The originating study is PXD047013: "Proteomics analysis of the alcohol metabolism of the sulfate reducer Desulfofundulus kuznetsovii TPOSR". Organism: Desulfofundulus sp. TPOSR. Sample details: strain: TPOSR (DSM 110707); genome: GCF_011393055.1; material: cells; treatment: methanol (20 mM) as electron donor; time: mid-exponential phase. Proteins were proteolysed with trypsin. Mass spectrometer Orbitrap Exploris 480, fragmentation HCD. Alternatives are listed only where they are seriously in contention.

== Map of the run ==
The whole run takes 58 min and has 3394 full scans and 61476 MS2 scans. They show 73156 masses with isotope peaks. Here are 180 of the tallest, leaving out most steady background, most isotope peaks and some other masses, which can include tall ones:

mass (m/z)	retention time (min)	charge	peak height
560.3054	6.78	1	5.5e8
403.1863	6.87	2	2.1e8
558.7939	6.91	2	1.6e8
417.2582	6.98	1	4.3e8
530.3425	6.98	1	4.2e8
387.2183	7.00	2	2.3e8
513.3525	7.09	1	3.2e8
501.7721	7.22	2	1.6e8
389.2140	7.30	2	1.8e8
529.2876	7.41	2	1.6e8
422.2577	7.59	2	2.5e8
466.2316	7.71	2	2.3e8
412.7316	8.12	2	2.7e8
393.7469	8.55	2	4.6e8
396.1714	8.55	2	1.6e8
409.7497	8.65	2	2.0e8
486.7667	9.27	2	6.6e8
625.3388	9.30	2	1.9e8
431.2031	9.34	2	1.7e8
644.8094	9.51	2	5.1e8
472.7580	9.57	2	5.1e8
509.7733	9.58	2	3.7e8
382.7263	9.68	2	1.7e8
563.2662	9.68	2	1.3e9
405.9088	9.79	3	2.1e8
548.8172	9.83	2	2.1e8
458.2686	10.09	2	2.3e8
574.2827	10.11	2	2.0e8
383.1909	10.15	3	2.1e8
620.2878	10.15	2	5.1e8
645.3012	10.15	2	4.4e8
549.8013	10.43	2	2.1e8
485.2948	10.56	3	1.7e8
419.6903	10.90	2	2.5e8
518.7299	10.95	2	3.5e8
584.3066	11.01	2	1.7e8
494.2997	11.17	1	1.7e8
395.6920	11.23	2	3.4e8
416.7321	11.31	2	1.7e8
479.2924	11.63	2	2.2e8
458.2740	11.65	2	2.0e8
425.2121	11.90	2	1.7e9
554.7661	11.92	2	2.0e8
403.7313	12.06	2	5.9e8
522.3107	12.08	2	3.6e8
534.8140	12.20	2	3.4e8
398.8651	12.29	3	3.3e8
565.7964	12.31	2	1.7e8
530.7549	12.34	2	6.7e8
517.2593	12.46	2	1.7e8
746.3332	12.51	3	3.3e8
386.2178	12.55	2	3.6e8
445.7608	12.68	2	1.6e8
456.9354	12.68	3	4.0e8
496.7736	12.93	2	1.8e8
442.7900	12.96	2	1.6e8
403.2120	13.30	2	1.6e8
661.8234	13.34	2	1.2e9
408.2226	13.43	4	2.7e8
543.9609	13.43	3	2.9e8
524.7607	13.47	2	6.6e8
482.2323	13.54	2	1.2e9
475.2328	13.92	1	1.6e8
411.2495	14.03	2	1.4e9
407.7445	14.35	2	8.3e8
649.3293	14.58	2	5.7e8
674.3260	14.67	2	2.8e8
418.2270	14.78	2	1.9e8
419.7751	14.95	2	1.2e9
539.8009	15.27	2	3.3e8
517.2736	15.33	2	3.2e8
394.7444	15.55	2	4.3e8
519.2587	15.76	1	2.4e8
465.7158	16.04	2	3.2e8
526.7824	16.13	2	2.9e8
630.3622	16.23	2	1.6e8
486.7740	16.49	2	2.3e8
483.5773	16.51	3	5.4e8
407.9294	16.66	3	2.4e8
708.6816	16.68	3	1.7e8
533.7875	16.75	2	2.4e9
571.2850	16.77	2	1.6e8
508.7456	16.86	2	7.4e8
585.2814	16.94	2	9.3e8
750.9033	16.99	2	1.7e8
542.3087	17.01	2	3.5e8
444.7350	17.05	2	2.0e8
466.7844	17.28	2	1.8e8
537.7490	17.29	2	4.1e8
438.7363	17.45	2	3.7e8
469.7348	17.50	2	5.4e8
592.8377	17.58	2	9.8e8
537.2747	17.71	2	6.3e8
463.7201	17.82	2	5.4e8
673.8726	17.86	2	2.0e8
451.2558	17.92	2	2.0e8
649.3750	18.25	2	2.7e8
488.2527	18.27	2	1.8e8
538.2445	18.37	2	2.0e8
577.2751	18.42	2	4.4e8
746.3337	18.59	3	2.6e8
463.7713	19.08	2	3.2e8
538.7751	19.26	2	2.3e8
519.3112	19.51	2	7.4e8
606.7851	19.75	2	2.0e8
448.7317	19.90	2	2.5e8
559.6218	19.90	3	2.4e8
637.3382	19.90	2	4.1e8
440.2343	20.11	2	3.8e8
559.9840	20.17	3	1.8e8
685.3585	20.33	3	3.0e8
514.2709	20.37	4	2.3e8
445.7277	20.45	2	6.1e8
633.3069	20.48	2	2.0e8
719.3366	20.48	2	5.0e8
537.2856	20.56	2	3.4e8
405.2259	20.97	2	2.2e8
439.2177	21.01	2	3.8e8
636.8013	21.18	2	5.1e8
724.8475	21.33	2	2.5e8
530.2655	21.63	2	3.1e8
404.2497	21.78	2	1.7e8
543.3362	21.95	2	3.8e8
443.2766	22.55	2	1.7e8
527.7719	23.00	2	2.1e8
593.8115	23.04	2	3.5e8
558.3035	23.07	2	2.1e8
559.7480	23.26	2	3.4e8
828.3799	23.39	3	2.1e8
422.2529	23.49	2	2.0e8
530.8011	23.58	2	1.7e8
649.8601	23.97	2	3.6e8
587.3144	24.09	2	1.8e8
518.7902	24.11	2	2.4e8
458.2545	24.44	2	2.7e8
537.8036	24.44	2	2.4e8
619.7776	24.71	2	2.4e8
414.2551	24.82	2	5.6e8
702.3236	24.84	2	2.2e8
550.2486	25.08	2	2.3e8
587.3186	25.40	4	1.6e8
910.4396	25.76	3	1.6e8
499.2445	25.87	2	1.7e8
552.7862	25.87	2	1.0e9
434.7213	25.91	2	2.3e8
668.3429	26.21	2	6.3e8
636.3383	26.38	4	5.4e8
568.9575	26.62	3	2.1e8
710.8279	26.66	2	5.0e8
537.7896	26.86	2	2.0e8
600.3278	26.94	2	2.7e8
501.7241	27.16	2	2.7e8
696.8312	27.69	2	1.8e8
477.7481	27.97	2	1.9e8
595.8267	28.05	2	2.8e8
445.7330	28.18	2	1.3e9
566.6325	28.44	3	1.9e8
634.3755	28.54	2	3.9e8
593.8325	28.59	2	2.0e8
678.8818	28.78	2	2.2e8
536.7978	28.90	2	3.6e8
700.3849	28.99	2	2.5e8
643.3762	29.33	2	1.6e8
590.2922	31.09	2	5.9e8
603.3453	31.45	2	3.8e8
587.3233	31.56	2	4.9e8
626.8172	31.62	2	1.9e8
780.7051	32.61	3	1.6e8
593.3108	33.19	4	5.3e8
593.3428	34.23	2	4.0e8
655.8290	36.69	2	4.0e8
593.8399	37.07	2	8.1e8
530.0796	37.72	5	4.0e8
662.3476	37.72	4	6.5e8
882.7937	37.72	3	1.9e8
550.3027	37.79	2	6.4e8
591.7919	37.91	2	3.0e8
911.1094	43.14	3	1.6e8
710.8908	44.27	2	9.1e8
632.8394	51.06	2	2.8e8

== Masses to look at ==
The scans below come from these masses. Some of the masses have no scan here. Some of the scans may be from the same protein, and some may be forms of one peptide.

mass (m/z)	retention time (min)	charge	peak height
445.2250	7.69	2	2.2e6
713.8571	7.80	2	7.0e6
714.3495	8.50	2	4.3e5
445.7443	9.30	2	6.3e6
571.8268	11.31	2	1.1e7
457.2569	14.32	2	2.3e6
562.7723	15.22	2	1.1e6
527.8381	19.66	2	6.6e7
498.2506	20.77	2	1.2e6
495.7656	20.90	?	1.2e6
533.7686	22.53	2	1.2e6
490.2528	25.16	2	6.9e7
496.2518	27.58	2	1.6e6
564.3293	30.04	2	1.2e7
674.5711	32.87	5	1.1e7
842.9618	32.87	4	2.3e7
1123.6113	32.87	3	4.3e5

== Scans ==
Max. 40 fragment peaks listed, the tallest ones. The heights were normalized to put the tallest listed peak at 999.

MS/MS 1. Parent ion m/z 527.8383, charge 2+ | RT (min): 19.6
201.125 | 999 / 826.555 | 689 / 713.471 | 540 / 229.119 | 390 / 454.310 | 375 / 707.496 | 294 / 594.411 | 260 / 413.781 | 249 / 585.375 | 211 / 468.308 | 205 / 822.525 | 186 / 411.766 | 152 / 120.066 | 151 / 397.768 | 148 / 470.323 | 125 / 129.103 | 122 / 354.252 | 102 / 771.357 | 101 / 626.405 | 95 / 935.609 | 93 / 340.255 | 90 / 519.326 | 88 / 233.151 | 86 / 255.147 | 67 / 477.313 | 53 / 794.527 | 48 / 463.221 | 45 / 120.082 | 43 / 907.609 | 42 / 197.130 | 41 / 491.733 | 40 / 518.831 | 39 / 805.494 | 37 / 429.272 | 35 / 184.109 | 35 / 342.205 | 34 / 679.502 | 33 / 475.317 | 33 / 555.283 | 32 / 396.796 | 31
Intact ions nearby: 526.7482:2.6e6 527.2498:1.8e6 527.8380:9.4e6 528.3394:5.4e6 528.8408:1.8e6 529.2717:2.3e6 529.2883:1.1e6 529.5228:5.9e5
Fragment ions:
* 120.066 = y1
* 197.130 = internal-PV
* 201.125 = a2
* 229.119 = b2
* 233.151 = y2
* 342.205 = b3
* 411.766 = b7^2+
* 413.781 = y7^2+
* 429.272 = y4
* 468.308 = b8^2+
* 470.323 = y8^2+
* 518.831 = prec-H2O^2+
* 519.326 = prec-NH3^2+
* 585.375 = y5
* 626.405 = b5
* 713.471 = y6
* 794.527 = a7
* 805.494 = b7-NH3
* 822.525 = b7
* 826.555 = y7
* 907.609 = a8
* 935.609 = b8
Proposed sequence: DILKRPVIT - almost certain, 99%
Protein: Large ribosomal subunit protein uL23 (rplW, A0A1M6G810, Desulfofundulus thermosubterraneus)

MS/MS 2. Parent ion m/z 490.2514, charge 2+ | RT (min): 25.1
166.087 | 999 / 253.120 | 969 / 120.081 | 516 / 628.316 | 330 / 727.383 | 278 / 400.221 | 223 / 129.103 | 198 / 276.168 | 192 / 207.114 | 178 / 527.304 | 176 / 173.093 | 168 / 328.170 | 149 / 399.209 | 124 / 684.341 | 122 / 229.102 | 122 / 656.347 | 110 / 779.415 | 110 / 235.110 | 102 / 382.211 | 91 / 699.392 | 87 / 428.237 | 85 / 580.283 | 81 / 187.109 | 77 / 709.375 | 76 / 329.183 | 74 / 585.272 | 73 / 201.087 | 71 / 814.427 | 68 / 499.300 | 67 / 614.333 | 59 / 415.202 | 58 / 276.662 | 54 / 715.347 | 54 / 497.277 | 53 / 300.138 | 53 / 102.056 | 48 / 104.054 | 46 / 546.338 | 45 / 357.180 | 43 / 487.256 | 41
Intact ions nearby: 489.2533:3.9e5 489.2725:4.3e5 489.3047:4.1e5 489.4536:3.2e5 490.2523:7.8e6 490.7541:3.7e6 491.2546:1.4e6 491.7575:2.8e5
Fragment ions:
* 102.056 = immonium E
* 104.054 = immonium M
* 120.081 = immonium F
* 166.087 = y1
* 173.093 = a2
* 187.109 = internal-VS
* 201.087 = b2
* 229.102 = internal-PM
* 235.110 = y2-H2O
* 253.120 = y2
* 300.138 = internal-APM
* 328.170 = internal-PMV
* 329.183 = b3
* 382.211 = b4-H2O
* 399.209 = internal-APMV
* 400.221 = b4
* 415.202 = internal-PMVS
* 428.237 = internal-KAPM
* 497.277 = b5
* 580.283 = y5
* 628.316 = b6
* 699.392 = a7
* 709.375 = b7-H2O
* 727.383 = b7
* 779.415 = y7
Proposed sequence: AEKAPMVSF - almost certain, 99%
Protein: Uncharacterized protein (SAMN02745219_02948, A0A1M6KQQ0, Desulfofundulus thermosubterraneus)

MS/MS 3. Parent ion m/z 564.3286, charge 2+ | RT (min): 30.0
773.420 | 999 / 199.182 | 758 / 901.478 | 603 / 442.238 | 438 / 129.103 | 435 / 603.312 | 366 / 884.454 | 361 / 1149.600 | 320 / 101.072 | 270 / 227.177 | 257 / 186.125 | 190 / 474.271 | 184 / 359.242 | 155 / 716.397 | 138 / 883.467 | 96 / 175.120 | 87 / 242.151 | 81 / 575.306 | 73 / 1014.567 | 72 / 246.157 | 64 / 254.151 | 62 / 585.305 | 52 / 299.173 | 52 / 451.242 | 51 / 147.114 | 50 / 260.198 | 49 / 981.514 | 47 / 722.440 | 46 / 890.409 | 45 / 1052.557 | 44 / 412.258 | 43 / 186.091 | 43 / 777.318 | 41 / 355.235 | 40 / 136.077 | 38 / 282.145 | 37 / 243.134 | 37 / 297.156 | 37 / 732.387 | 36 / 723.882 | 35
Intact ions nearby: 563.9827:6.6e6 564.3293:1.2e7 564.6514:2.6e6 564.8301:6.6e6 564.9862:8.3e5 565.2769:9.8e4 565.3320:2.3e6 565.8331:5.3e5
Fragment ions:
* 101.072 = immonium Q
* 175.120 = y1
* 199.182 = a2
* 227.177 = b2
* 242.151 = internal-LQ
* 243.134 = internal-IE
* 246.157 = y2
* 299.173 = internal-LQG
* 355.235 = b3
* 359.242 = y3
* 412.258 = b4
* 442.238 = y8-H2O^2+
* 451.242 = y8^2+
* 474.271 = y4
* 585.305 = y5-H2O
* 603.312 = y5
* 716.397 = y6
* 773.420 = y7
* 883.467 = y8-H2O
* 884.454 = y8-NH3
* 901.478 = y8
* 1014.567 = y9
Proposed sequence: LLQGIEDLAR - almost certain, 99%
Protein: Methyl-accepting chemotaxis protein (SAMN02745219_02752, A0A1M6K0M2, Desulfofundulus thermosubterraneus)

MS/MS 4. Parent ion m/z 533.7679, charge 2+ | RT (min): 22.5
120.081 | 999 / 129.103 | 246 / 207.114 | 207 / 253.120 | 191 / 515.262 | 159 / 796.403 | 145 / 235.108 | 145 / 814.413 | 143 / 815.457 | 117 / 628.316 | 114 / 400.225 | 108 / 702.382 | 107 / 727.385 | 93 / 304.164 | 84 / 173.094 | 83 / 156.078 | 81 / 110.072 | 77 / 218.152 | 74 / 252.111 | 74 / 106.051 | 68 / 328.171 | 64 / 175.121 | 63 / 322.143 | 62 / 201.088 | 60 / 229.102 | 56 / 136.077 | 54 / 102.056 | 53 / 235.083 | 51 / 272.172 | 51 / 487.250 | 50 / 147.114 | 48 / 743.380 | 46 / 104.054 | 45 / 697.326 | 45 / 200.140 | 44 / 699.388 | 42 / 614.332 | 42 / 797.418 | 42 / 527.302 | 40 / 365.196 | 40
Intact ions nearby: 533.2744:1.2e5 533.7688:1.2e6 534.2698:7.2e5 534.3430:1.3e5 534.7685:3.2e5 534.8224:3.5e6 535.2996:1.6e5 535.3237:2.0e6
Relative to scan 2, this peptide measures about 87.03 Da heavier. Recurring here: that scan's b2, b4, b6 and b7. Moved by the same mass: scan 2's y1 to 253.120 (y2 here).
Fragment ions:
* 102.056 = immonium E
* 104.054 = immonium M
* 106.051 = y1
* 120.081 = immonium F
* 173.094 = a2
* 200.140 = internal-KA
* 201.088 = b2
* 229.102 = internal-PM
* 235.108 = y2-H2O
* 253.120 = y2
* 322.143 = y3-H2O
* 328.171 = internal-PMV
* 400.225 = b4
* 628.316 = b6
* 699.388 = a7
* 727.385 = b7
* 796.403 = b8-H2O
* 814.413 = b8
Proposed sequence: AEKAPMVSFS - almost certain, 99%
Protein: Uncharacterized protein (SAMN02745219_02948, A0A1M6KQQ0, Desulfofundulus thermosubterraneus)

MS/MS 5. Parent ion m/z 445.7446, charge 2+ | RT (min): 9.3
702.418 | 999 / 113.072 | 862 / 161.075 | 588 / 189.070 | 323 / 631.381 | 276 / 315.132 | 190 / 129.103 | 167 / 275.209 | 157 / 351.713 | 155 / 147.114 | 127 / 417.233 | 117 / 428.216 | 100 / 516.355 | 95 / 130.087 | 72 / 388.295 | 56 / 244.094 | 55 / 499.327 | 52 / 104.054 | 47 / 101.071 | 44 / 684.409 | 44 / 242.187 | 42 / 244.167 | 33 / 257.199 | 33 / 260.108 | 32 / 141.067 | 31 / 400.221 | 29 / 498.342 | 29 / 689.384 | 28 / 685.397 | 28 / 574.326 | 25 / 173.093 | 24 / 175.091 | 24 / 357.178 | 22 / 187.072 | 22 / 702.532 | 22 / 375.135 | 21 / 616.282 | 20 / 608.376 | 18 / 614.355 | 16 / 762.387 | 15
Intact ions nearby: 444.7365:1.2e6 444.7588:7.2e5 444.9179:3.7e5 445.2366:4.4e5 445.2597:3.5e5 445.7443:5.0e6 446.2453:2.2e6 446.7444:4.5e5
Fragment ions:
* 101.071 = immonium Q
* 104.054 = immonium M
* 129.103 = y1-H2O
* 130.087 = y1-NH3
* 147.114 = y1
* 187.072 = b2
* 244.094 = b3
* 257.199 = y2-H2O
* 275.209 = y2
* 375.135 = b4
* 388.295 = y3
* 498.342 = y4-H2O
* 499.327 = y4-NH3
* 516.355 = y4
* 616.282 = b6
Proposed sequence: EGGMQIKK - highly likely, 90%
Protein: Uncharacterized protein (SAMN02745219_02948, A0A1M6KQQ0, Desulfofundulus thermosubterraneus)

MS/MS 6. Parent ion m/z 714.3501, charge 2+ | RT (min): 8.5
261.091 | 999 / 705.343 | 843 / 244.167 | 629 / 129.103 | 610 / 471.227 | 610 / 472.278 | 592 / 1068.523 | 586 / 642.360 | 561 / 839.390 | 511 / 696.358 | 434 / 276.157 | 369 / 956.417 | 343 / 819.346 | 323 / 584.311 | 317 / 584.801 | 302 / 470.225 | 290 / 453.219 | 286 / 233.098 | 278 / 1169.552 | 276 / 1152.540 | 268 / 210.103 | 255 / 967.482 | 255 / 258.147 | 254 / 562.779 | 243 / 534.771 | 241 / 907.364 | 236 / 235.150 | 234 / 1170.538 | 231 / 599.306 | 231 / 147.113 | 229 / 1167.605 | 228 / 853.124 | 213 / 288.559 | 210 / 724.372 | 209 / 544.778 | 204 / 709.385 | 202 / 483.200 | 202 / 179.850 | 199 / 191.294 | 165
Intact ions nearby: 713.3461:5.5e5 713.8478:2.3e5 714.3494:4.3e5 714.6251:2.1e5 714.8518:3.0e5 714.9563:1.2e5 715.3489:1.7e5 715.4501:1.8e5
Fragment ions:
* 129.103 = y1-H2O
* 147.113 = y1
* 233.098 = a2
* 258.147 = y2-H2O
* 261.091 = b2
* 276.157 = y2
* 472.278 = y4
* 534.771 = y9^2+
* 584.311 = y10^2+
* 705.343 = prec-H2O^2+
* 724.372 = y6
* 839.390 = y7
* 956.417 = b8
* 967.482 = y8
* 1152.540 = b10
* 1167.605 = y10
Proposed sequence: MEVTKDN[Deamidated]HPVEK - almost certain, 98%
Protein: NADH-quinone oxidoreductase subunit B (nuoB, A0A1M6KVK7, Desulfofundulus thermosubterraneus)

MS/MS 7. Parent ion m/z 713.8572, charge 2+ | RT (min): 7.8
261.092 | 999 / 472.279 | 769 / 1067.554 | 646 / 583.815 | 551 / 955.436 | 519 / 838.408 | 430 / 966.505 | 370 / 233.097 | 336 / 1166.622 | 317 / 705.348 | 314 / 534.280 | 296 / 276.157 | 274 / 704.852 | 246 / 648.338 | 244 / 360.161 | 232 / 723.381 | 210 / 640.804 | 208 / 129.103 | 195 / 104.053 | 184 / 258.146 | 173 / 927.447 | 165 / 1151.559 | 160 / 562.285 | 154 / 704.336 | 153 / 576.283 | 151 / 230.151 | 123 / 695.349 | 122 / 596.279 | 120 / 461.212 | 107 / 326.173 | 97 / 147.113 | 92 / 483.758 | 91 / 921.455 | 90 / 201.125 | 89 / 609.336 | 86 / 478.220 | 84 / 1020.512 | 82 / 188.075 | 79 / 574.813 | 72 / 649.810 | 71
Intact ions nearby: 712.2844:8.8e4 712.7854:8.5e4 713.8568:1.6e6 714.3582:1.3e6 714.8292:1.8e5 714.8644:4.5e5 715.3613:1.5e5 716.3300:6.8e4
Against scan 6, the neutral mass is about 0.99 Da lighter. Recurring here: scan 6's b2, y1, y2 and y4. Moved by the same mass: scan 6's b8 to 955.436, b10 to 1151.559, y6 to 723.381, y7 to 838.408, y8 to 966.505.
Fragment ions:
* 104.053 = immonium M
* 129.103 = y1-H2O
* 147.113 = y1
* 201.125 = internal-VT
* 230.151 = internal-TK
* 233.097 = a2
* 258.146 = y2-H2O
* 261.092 = b2
* 276.157 = y2
* 326.173 = internal-PVE
* 360.161 = b3
* 461.212 = b4
* 472.279 = y4
* 478.220 = b8^2+
* 483.758 = y8^2+
* 534.280 = y9^2+
* 574.813 = y10-H2O^2+
* 576.283 = b10^2+
* 583.815 = y10^2+
* 609.336 = y5
* 640.804 = b11^2+
* 648.338 = y11^2+
* 704.336 = b6
* 704.852 = prec-H2O^2+
* 705.348 = prec-NH3^2+
* 723.381 = y6
* 838.408 = y7
* 955.436 = b8
* 966.505 = y8
* 1067.554 = y9
* 1151.559 = b10
* 1166.622 = y10
Proposed sequence: MEVTKDNHPVEK - almost certain, 99%
Protein: NADH-quinone oxidoreductase subunit B (nuoB, A0A1M6KVK7, Desulfofundulus thermosubterraneus)

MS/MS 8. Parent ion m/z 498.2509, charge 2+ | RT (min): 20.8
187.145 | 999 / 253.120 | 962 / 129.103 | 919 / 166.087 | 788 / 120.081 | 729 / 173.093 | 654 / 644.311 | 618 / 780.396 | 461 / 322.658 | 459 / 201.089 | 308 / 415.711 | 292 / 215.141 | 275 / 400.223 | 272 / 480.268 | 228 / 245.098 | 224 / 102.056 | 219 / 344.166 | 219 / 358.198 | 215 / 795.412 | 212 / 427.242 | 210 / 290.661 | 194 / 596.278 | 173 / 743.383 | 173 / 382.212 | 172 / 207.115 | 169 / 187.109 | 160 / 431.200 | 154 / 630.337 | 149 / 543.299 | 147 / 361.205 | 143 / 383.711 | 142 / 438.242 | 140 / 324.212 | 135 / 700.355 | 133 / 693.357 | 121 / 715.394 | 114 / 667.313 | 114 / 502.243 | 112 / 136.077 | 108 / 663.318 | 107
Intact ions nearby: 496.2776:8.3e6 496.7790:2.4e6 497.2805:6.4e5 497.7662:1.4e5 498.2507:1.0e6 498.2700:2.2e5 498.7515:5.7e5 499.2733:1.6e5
Against scan 2, the neutral mass is about 16.00 Da heavier. Recurring here: scan 2's b2, b4, y1 and y2. Moved by the same mass: that scan's b6 to 644.311, b7 to 743.383, y5 to 596.278, y7 to 795.412.
Fragment ions:
* 102.056 = immonium E
* 120.081 = immonium F
* 166.087 = y1
* 173.093 = a2
* 187.109 = internal-VS
* 201.089 = b2
* 245.098 = internal-PM[Oxidation]
* 253.120 = y2
* 322.658 = b6^2+
* 344.166 = internal-PM[Oxidation]V
* 382.212 = b4-H2O
* 400.223 = b4
* 415.711 = b8^2+
* 431.200 = internal-PM[Oxidation]VS
* 596.278 = y5
* 644.311 = b6
* 667.313 = y6
* 743.383 = b7
* 795.412 = y7
Proposed sequence: AEKAPM[Oxidation]VSF - almost certain, 98%
Protein: Uncharacterized protein (SAMN02745219_02948, A0A1M6KQQ0, Desulfofundulus thermosubterraneus)

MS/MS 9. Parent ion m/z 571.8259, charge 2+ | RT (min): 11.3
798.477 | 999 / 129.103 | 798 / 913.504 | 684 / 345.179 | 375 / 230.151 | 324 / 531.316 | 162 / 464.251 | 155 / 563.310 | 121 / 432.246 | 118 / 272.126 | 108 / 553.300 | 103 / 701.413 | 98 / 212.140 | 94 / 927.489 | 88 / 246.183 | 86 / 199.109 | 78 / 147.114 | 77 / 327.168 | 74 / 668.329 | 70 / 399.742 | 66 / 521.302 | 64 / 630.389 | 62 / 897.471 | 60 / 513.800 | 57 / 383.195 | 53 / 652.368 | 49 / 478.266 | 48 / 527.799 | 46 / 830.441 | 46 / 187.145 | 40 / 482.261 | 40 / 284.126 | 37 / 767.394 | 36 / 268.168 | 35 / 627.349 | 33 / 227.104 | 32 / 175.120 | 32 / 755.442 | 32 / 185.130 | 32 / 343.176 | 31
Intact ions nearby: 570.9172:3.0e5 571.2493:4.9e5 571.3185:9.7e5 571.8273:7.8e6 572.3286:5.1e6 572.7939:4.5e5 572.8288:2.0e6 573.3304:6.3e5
Fragment ions:
* 129.103 = y1-H2O
* 147.114 = y1
* 212.140 = b2-H2O
* 230.151 = b2
* 246.183 = y2
* 268.168 = internal-PAV
* 284.126 = internal-DPA
* 327.168 = b3-H2O
* 345.179 = b3
* 383.195 = internal-DPAV
* 399.742 = y8^2+
* 432.246 = y4
* 521.302 = y10^2+
* 531.316 = y5
* 553.300 = internal-PAVVGE
* 563.310 = prec-NH3^2+
* 630.389 = y6
* 798.477 = y8
* 897.471 = b9
* 913.504 = y9
Proposed sequence: TKDPAVVGEVK - almost certain, 99%
Protein: NADH-quinone oxidoreductase subunit B (nuoB, A0A1M6KVK7, Desulfofundulus thermosubterraneus)

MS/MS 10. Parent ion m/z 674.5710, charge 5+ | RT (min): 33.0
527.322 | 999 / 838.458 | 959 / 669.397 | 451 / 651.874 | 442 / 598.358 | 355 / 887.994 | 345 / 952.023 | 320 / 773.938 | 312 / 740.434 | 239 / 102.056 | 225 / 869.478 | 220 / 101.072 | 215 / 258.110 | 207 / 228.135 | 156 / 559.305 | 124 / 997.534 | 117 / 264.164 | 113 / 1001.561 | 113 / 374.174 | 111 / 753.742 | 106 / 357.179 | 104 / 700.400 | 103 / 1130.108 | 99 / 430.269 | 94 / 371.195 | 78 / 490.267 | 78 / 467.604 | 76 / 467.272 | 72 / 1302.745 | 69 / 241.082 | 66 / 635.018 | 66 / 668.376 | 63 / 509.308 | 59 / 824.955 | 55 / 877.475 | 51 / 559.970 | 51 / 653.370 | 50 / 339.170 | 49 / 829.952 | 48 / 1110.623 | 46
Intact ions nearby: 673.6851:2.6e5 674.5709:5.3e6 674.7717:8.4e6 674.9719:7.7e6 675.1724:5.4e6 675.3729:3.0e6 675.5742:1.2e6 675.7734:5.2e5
Fragment ions:
* 101.072 = immonium Q
* 102.056 = immonium E
* 228.135 = internal-VQ
* 258.110 = internal-QE
* 264.164 = y5^2+
* 339.170 = internal-EVQ-H2O
* 357.179 = internal-EVQ
* 371.195 = internal-QEI
* 374.174 = internal-EPF
* 430.269 = y4
* 467.272 = b12^3+
* 467.604 = b12^3+ isotope
* 490.267 = y10-H2O^2+
* 509.308 = y5-H2O
* 527.322 = y5
* 559.305 = b14^3+
* 598.358 = y6
* 635.018 = b16^3+
* 651.874 = b11^2+
* 669.397 = y7
* 700.400 = b12^2+
* 740.434 = y8
* 753.742 = b19^3+
* 773.938 = b13^2+
* 829.952 = b14-NH3^2+
* 838.458 = b14^2+
* 869.478 = y9
* 887.994 = b15^2+
* 952.023 = b16^2+
* 997.534 = y10
* 1001.561 = b17^2+
* 1110.623 = y11
* 1130.108 = b19^2+
* 1302.745 = b11
Proposed sequence: MRKFKVLVNGEPFEVQVQEIQEAAAPPSVK - almost certain, 99%
Protein: Glutaconyl-CoA decarboxylase (SAMN02745219_00415, A0A1M6BJZ0, Desulfofundulus thermosubterraneus)

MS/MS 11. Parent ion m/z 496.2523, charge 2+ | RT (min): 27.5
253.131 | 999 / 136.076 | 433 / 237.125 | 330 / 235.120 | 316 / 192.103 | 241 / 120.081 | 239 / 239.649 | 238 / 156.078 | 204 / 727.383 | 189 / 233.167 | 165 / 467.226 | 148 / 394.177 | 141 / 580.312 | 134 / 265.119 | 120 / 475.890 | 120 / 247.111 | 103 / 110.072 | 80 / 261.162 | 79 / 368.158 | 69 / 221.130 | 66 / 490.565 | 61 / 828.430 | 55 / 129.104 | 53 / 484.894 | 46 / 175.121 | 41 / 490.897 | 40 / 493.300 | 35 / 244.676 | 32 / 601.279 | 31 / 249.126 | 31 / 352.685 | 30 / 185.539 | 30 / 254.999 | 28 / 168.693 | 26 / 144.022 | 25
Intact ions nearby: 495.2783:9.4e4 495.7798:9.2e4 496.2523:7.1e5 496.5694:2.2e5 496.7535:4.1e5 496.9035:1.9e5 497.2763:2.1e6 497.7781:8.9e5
Fragment ions:
* 110.072 = immonium H
* 120.081 = immonium F
* 136.076 = immonium Y
* 156.078 = y1
* 221.130 = internal-TF-CO
* 233.167 = internal-FI-CO
* 235.120 = y2-H2O
* 237.125 = a2
* 247.111 = b2-H2O
* 249.126 = internal-TF
* 253.131 = y2
* 261.162 = internal-FI
* 265.119 = b2
* 368.158 = y3
* 394.177 = b3-H2O
* 467.226 = y4
* 580.312 = y5
* 727.383 = y6
* 828.430 = y7
Proposed sequence: YTFIVDPH - almost certain, 99%
Protein: Large ribosomal subunit protein uL23 (rplW, A0A1M6G810, Desulfofundulus thermosubterraneus)

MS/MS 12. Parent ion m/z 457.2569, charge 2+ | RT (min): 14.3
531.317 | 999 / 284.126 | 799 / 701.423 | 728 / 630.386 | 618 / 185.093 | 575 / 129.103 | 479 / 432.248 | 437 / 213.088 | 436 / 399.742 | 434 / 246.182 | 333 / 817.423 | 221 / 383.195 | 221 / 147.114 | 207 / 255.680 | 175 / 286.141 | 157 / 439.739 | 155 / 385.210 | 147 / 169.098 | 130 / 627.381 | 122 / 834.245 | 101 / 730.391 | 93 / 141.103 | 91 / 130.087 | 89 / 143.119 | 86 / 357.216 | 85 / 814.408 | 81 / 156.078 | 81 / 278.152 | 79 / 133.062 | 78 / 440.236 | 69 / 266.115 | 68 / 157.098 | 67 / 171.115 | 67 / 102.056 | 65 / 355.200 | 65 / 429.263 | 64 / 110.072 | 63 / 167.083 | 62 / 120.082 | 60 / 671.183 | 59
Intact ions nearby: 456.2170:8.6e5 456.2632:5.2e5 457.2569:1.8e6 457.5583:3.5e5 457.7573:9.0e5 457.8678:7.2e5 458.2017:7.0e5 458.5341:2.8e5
Relative to scan 9, this peptide measures about 229.14 Da lighter. Recurring here: scan 9's y1, y2, y4, y5, y6 and y8^2+.
Fragment ions:
* 102.056 = immonium E
* 129.103 = y1-H2O
* 130.087 = y1-NH3
* 141.103 = internal-PA-CO
* 143.119 = internal-AV-CO
* 147.114 = y1
* 157.098 = internal-VG
* 169.098 = internal-PA
* 171.115 = internal-AV
* 185.093 = a2
* 213.088 = b2
* 246.182 = y2
* 266.115 = b3-H2O
* 284.126 = b3
* 286.141 = internal-VGE
* 355.200 = a4
* 357.216 = y3-H2O
* 383.195 = b4
* 385.210 = internal-VVGE
* 399.742 = y8^2+
* 432.248 = y4
* 531.317 = y5
* 630.386 = y6
* 701.423 = y7
Proposed sequence: DPAVVGEVK - almost certain, 99%
Protein: NADH-quinone oxidoreductase subunit B (nuoB, A0A1M6KVK7, Desulfofundulus thermosubterraneus)

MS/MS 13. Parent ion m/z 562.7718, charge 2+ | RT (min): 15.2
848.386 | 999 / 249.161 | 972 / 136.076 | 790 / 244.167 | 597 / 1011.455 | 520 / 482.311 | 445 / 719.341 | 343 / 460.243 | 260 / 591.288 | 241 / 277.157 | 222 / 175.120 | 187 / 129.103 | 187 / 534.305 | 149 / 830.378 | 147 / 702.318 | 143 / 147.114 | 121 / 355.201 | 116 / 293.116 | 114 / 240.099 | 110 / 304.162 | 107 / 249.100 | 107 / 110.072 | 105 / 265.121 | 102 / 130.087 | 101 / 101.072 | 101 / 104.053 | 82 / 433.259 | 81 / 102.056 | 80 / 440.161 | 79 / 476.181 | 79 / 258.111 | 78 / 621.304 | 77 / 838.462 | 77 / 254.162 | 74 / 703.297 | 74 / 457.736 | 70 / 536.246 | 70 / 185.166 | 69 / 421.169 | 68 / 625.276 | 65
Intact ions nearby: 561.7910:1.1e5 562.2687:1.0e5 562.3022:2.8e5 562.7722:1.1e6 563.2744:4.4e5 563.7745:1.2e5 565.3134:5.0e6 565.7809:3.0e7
Fragment ions:
* 101.072 = immonium Q
* 102.056 = immonium E
* 104.053 = immonium M
* 129.103 = y1-H2O
* 130.087 = y1-NH3
* 136.076 = immonium Y
* 147.114 = y1
* 240.099 = internal-EQ-H2O
* 244.167 = y2
* 249.161 = a2
* 258.111 = internal-EQ
* 265.121 = internal-YE-CO
* 277.157 = b2
* 293.116 = internal-YE
* 355.201 = y3-H2O
* 460.243 = y4
* 476.181 = internal-EQMS
* 591.288 = y5
* 702.318 = y6-NH3
* 719.341 = y6
* 830.378 = y7-H2O
* 848.386 = y7
* 1011.455 = y8
Proposed sequence: LYEQMSEPK - almost certain, 99%
Protein: NADH-quinone oxidoreductase subunit B (nuoB, A0A1M6KVK7, Desulfofundulus thermosubterraneus)

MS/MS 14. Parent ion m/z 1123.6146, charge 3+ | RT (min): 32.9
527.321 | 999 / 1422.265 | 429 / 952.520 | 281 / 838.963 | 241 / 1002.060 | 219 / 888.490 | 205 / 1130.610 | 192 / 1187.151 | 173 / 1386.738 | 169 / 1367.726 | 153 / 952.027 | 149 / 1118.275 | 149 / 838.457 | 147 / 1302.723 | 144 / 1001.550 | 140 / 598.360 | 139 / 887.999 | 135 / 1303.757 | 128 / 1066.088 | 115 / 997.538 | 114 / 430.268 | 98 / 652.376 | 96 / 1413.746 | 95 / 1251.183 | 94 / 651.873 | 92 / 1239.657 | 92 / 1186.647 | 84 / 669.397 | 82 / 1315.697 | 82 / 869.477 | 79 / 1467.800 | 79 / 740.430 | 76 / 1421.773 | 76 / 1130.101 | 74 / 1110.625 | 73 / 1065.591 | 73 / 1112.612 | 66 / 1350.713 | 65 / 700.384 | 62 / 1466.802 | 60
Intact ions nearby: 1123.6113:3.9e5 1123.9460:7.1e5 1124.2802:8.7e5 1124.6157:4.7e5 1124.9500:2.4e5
The same neutral mass as scan 10, in a different charge state and at about the same time. The peaks in common include that scan's y4, y5, y6, y7, y8, y9, y10 and y11.
Fragment ions:
* 430.268 = y4
* 527.321 = y5
* 598.360 = y6
* 651.873 = b11^2+
* 652.376 = y7-NH3
* 669.397 = y7
* 700.384 = b12^2+
* 740.430 = y8
* 838.457 = b14^2+
* 838.963 = y16-NH3^2+
* 869.477 = y9
* 887.999 = b15^2+
* 952.027 = b16^2+
* 997.538 = y10
* 1001.550 = b17^2+
* 1002.060 = b17^2+ isotope
* 1065.591 = b18^2+
* 1066.088 = b18^2+ isotope
* 1110.625 = y11
* 1130.101 = b19^2+
* 1130.610 = b19^2+ isotope
* 1186.647 = b20^2+
* 1187.151 = b20^2+ isotope
* 1239.657 = y12
* 1302.723 = b11
* 1350.713 = b23^2+
* 1367.726 = y13
* 1421.773 = b25^2+
* 1466.802 = y14
* 1467.800 = y14 isotope
Proposed sequence: MRKFKVLVNGEPFEVQVQEIQEAAAPPSVK - almost certain, 99%
Protein: Glutaconyl-CoA decarboxylase (SAMN02745219_00415, A0A1M6BJZ0, Desulfofundulus thermosubterraneus)

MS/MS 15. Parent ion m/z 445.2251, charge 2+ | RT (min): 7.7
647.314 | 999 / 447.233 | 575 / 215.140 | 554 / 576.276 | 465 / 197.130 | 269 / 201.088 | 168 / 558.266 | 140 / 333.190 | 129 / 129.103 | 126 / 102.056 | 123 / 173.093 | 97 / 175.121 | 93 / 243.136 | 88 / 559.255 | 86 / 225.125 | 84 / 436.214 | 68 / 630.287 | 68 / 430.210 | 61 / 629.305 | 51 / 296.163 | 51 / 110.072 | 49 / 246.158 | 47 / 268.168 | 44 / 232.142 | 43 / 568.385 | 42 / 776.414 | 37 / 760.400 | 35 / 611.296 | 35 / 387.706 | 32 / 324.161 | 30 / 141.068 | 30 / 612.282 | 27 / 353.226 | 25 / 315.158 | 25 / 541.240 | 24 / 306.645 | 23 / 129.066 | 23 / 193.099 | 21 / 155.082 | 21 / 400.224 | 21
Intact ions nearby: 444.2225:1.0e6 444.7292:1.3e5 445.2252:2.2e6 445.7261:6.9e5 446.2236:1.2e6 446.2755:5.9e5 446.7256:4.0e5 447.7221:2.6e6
Fragment ions:
* 102.056 = a1
* 173.093 = internal-AE-CO
* 175.121 = y1
* 201.088 = internal-AE
* 215.140 = a2
* 225.125 = b2-H2O
* 243.136 = b2
* 246.158 = y2
* 296.163 = b3-H2O
* 315.158 = y6-H2O^2+
* 324.161 = y6^2+
* 333.190 = y3
* 430.210 = y4-NH3
* 447.233 = y4
* 558.266 = y5-H2O
* 559.255 = y5-NH3
* 576.276 = y5
* 629.305 = y6-H2O
* 630.287 = y6-NH3
* 647.314 = y6
* 760.400 = y7
Proposed sequence: ELAENSAR - almost certain, 99%
Protein: Methyl-accepting chemotaxis protein (SAMN02745219_02752, A0A1M6K0M2, Desulfofundulus thermosubterraneus)

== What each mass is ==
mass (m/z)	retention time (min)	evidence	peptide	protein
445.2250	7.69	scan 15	ELAENSAR	Methyl-accepting chemotaxis protein (A0A1M6K0M2)
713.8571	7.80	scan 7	MEVTKDNHPVEK	nuoB
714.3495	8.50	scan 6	MEVTKDN[Deamidated]HPVEK	nuoB
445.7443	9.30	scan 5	EGGMQIKK	Uncharacterized protein (A0A1M6KQQ0)
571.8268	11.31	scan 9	TKDPAVVGEVK	nuoB
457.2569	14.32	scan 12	DPAVVGEVK	nuoB
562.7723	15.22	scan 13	LYEQMSEPK	nuoB
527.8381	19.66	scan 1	DILKRPVIT	rplW
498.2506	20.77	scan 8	AEKAPM[Oxidation]VSF	Uncharacterized protein (A0A1M6KQQ0)
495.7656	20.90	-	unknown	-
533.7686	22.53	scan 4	AEKAPMVSFS	Uncharacterized protein (A0A1M6KQQ0)
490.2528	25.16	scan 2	AEKAPMVSF	Uncharacterized protein (A0A1M6KQQ0)
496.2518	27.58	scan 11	YTFIVDPH	rplW
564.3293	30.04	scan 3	LLQGIEDLAR	Methyl-accepting chemotaxis protein (A0A1M6K0M2)
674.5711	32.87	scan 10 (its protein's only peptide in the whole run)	MRKFKVLVNGEPFEVQVQEIQEAAAPPSVK	Glutaconyl-CoA decarboxylase (A0A1M6BJZ0) (rests on one peptide)
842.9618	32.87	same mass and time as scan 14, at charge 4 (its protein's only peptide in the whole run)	MRKFKVLVNGEPFEVQVQEIQEAAAPPSVK	Glutaconyl-CoA decarboxylase (A0A1M6BJZ0) (rests on one peptide)
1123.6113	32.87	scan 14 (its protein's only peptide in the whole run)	MRKFKVLVNGEPFEVQVQEIQEAAAPPSVK	Glutaconyl-CoA decarboxylase (A0A1M6BJZ0) (rests on one peptide)

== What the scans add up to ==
- Scans 1 and 11: 2 peptides of Large ribosomal subunit protein uL23 (rplW, A0A1M6G810, Desulfofundulus thermosubterraneus). These scans cover residues 6-14 and 26-33 of its 95 residues.
- Scans 2, 4, 5 and 8: 3 peptides of Uncharacterized protein (SAMN02745219_02948, A0A1M6KQQ0, Desulfofundulus thermosubterraneus). These scans cover residues 13-22 and 59-66 of its 108 residues.
- Scans 3 and 15: 2 peptides of Methyl-accepting chemotaxis protein (SAMN02745219_02752, A0A1M6K0M2, Desulfofundulus thermosubterraneus). These scans cover residues 148-157 and 255-262 of its 375 residues.
- Scans 6, 7, 9, 12 and 13: 4 peptides of NADH-quinone oxidoreductase subunit B (nuoB, A0A1M6KVK7, Desulfofundulus thermosubterraneus). These scans cover residues 1-12, 14-24 and 104-112 of its 179 residues.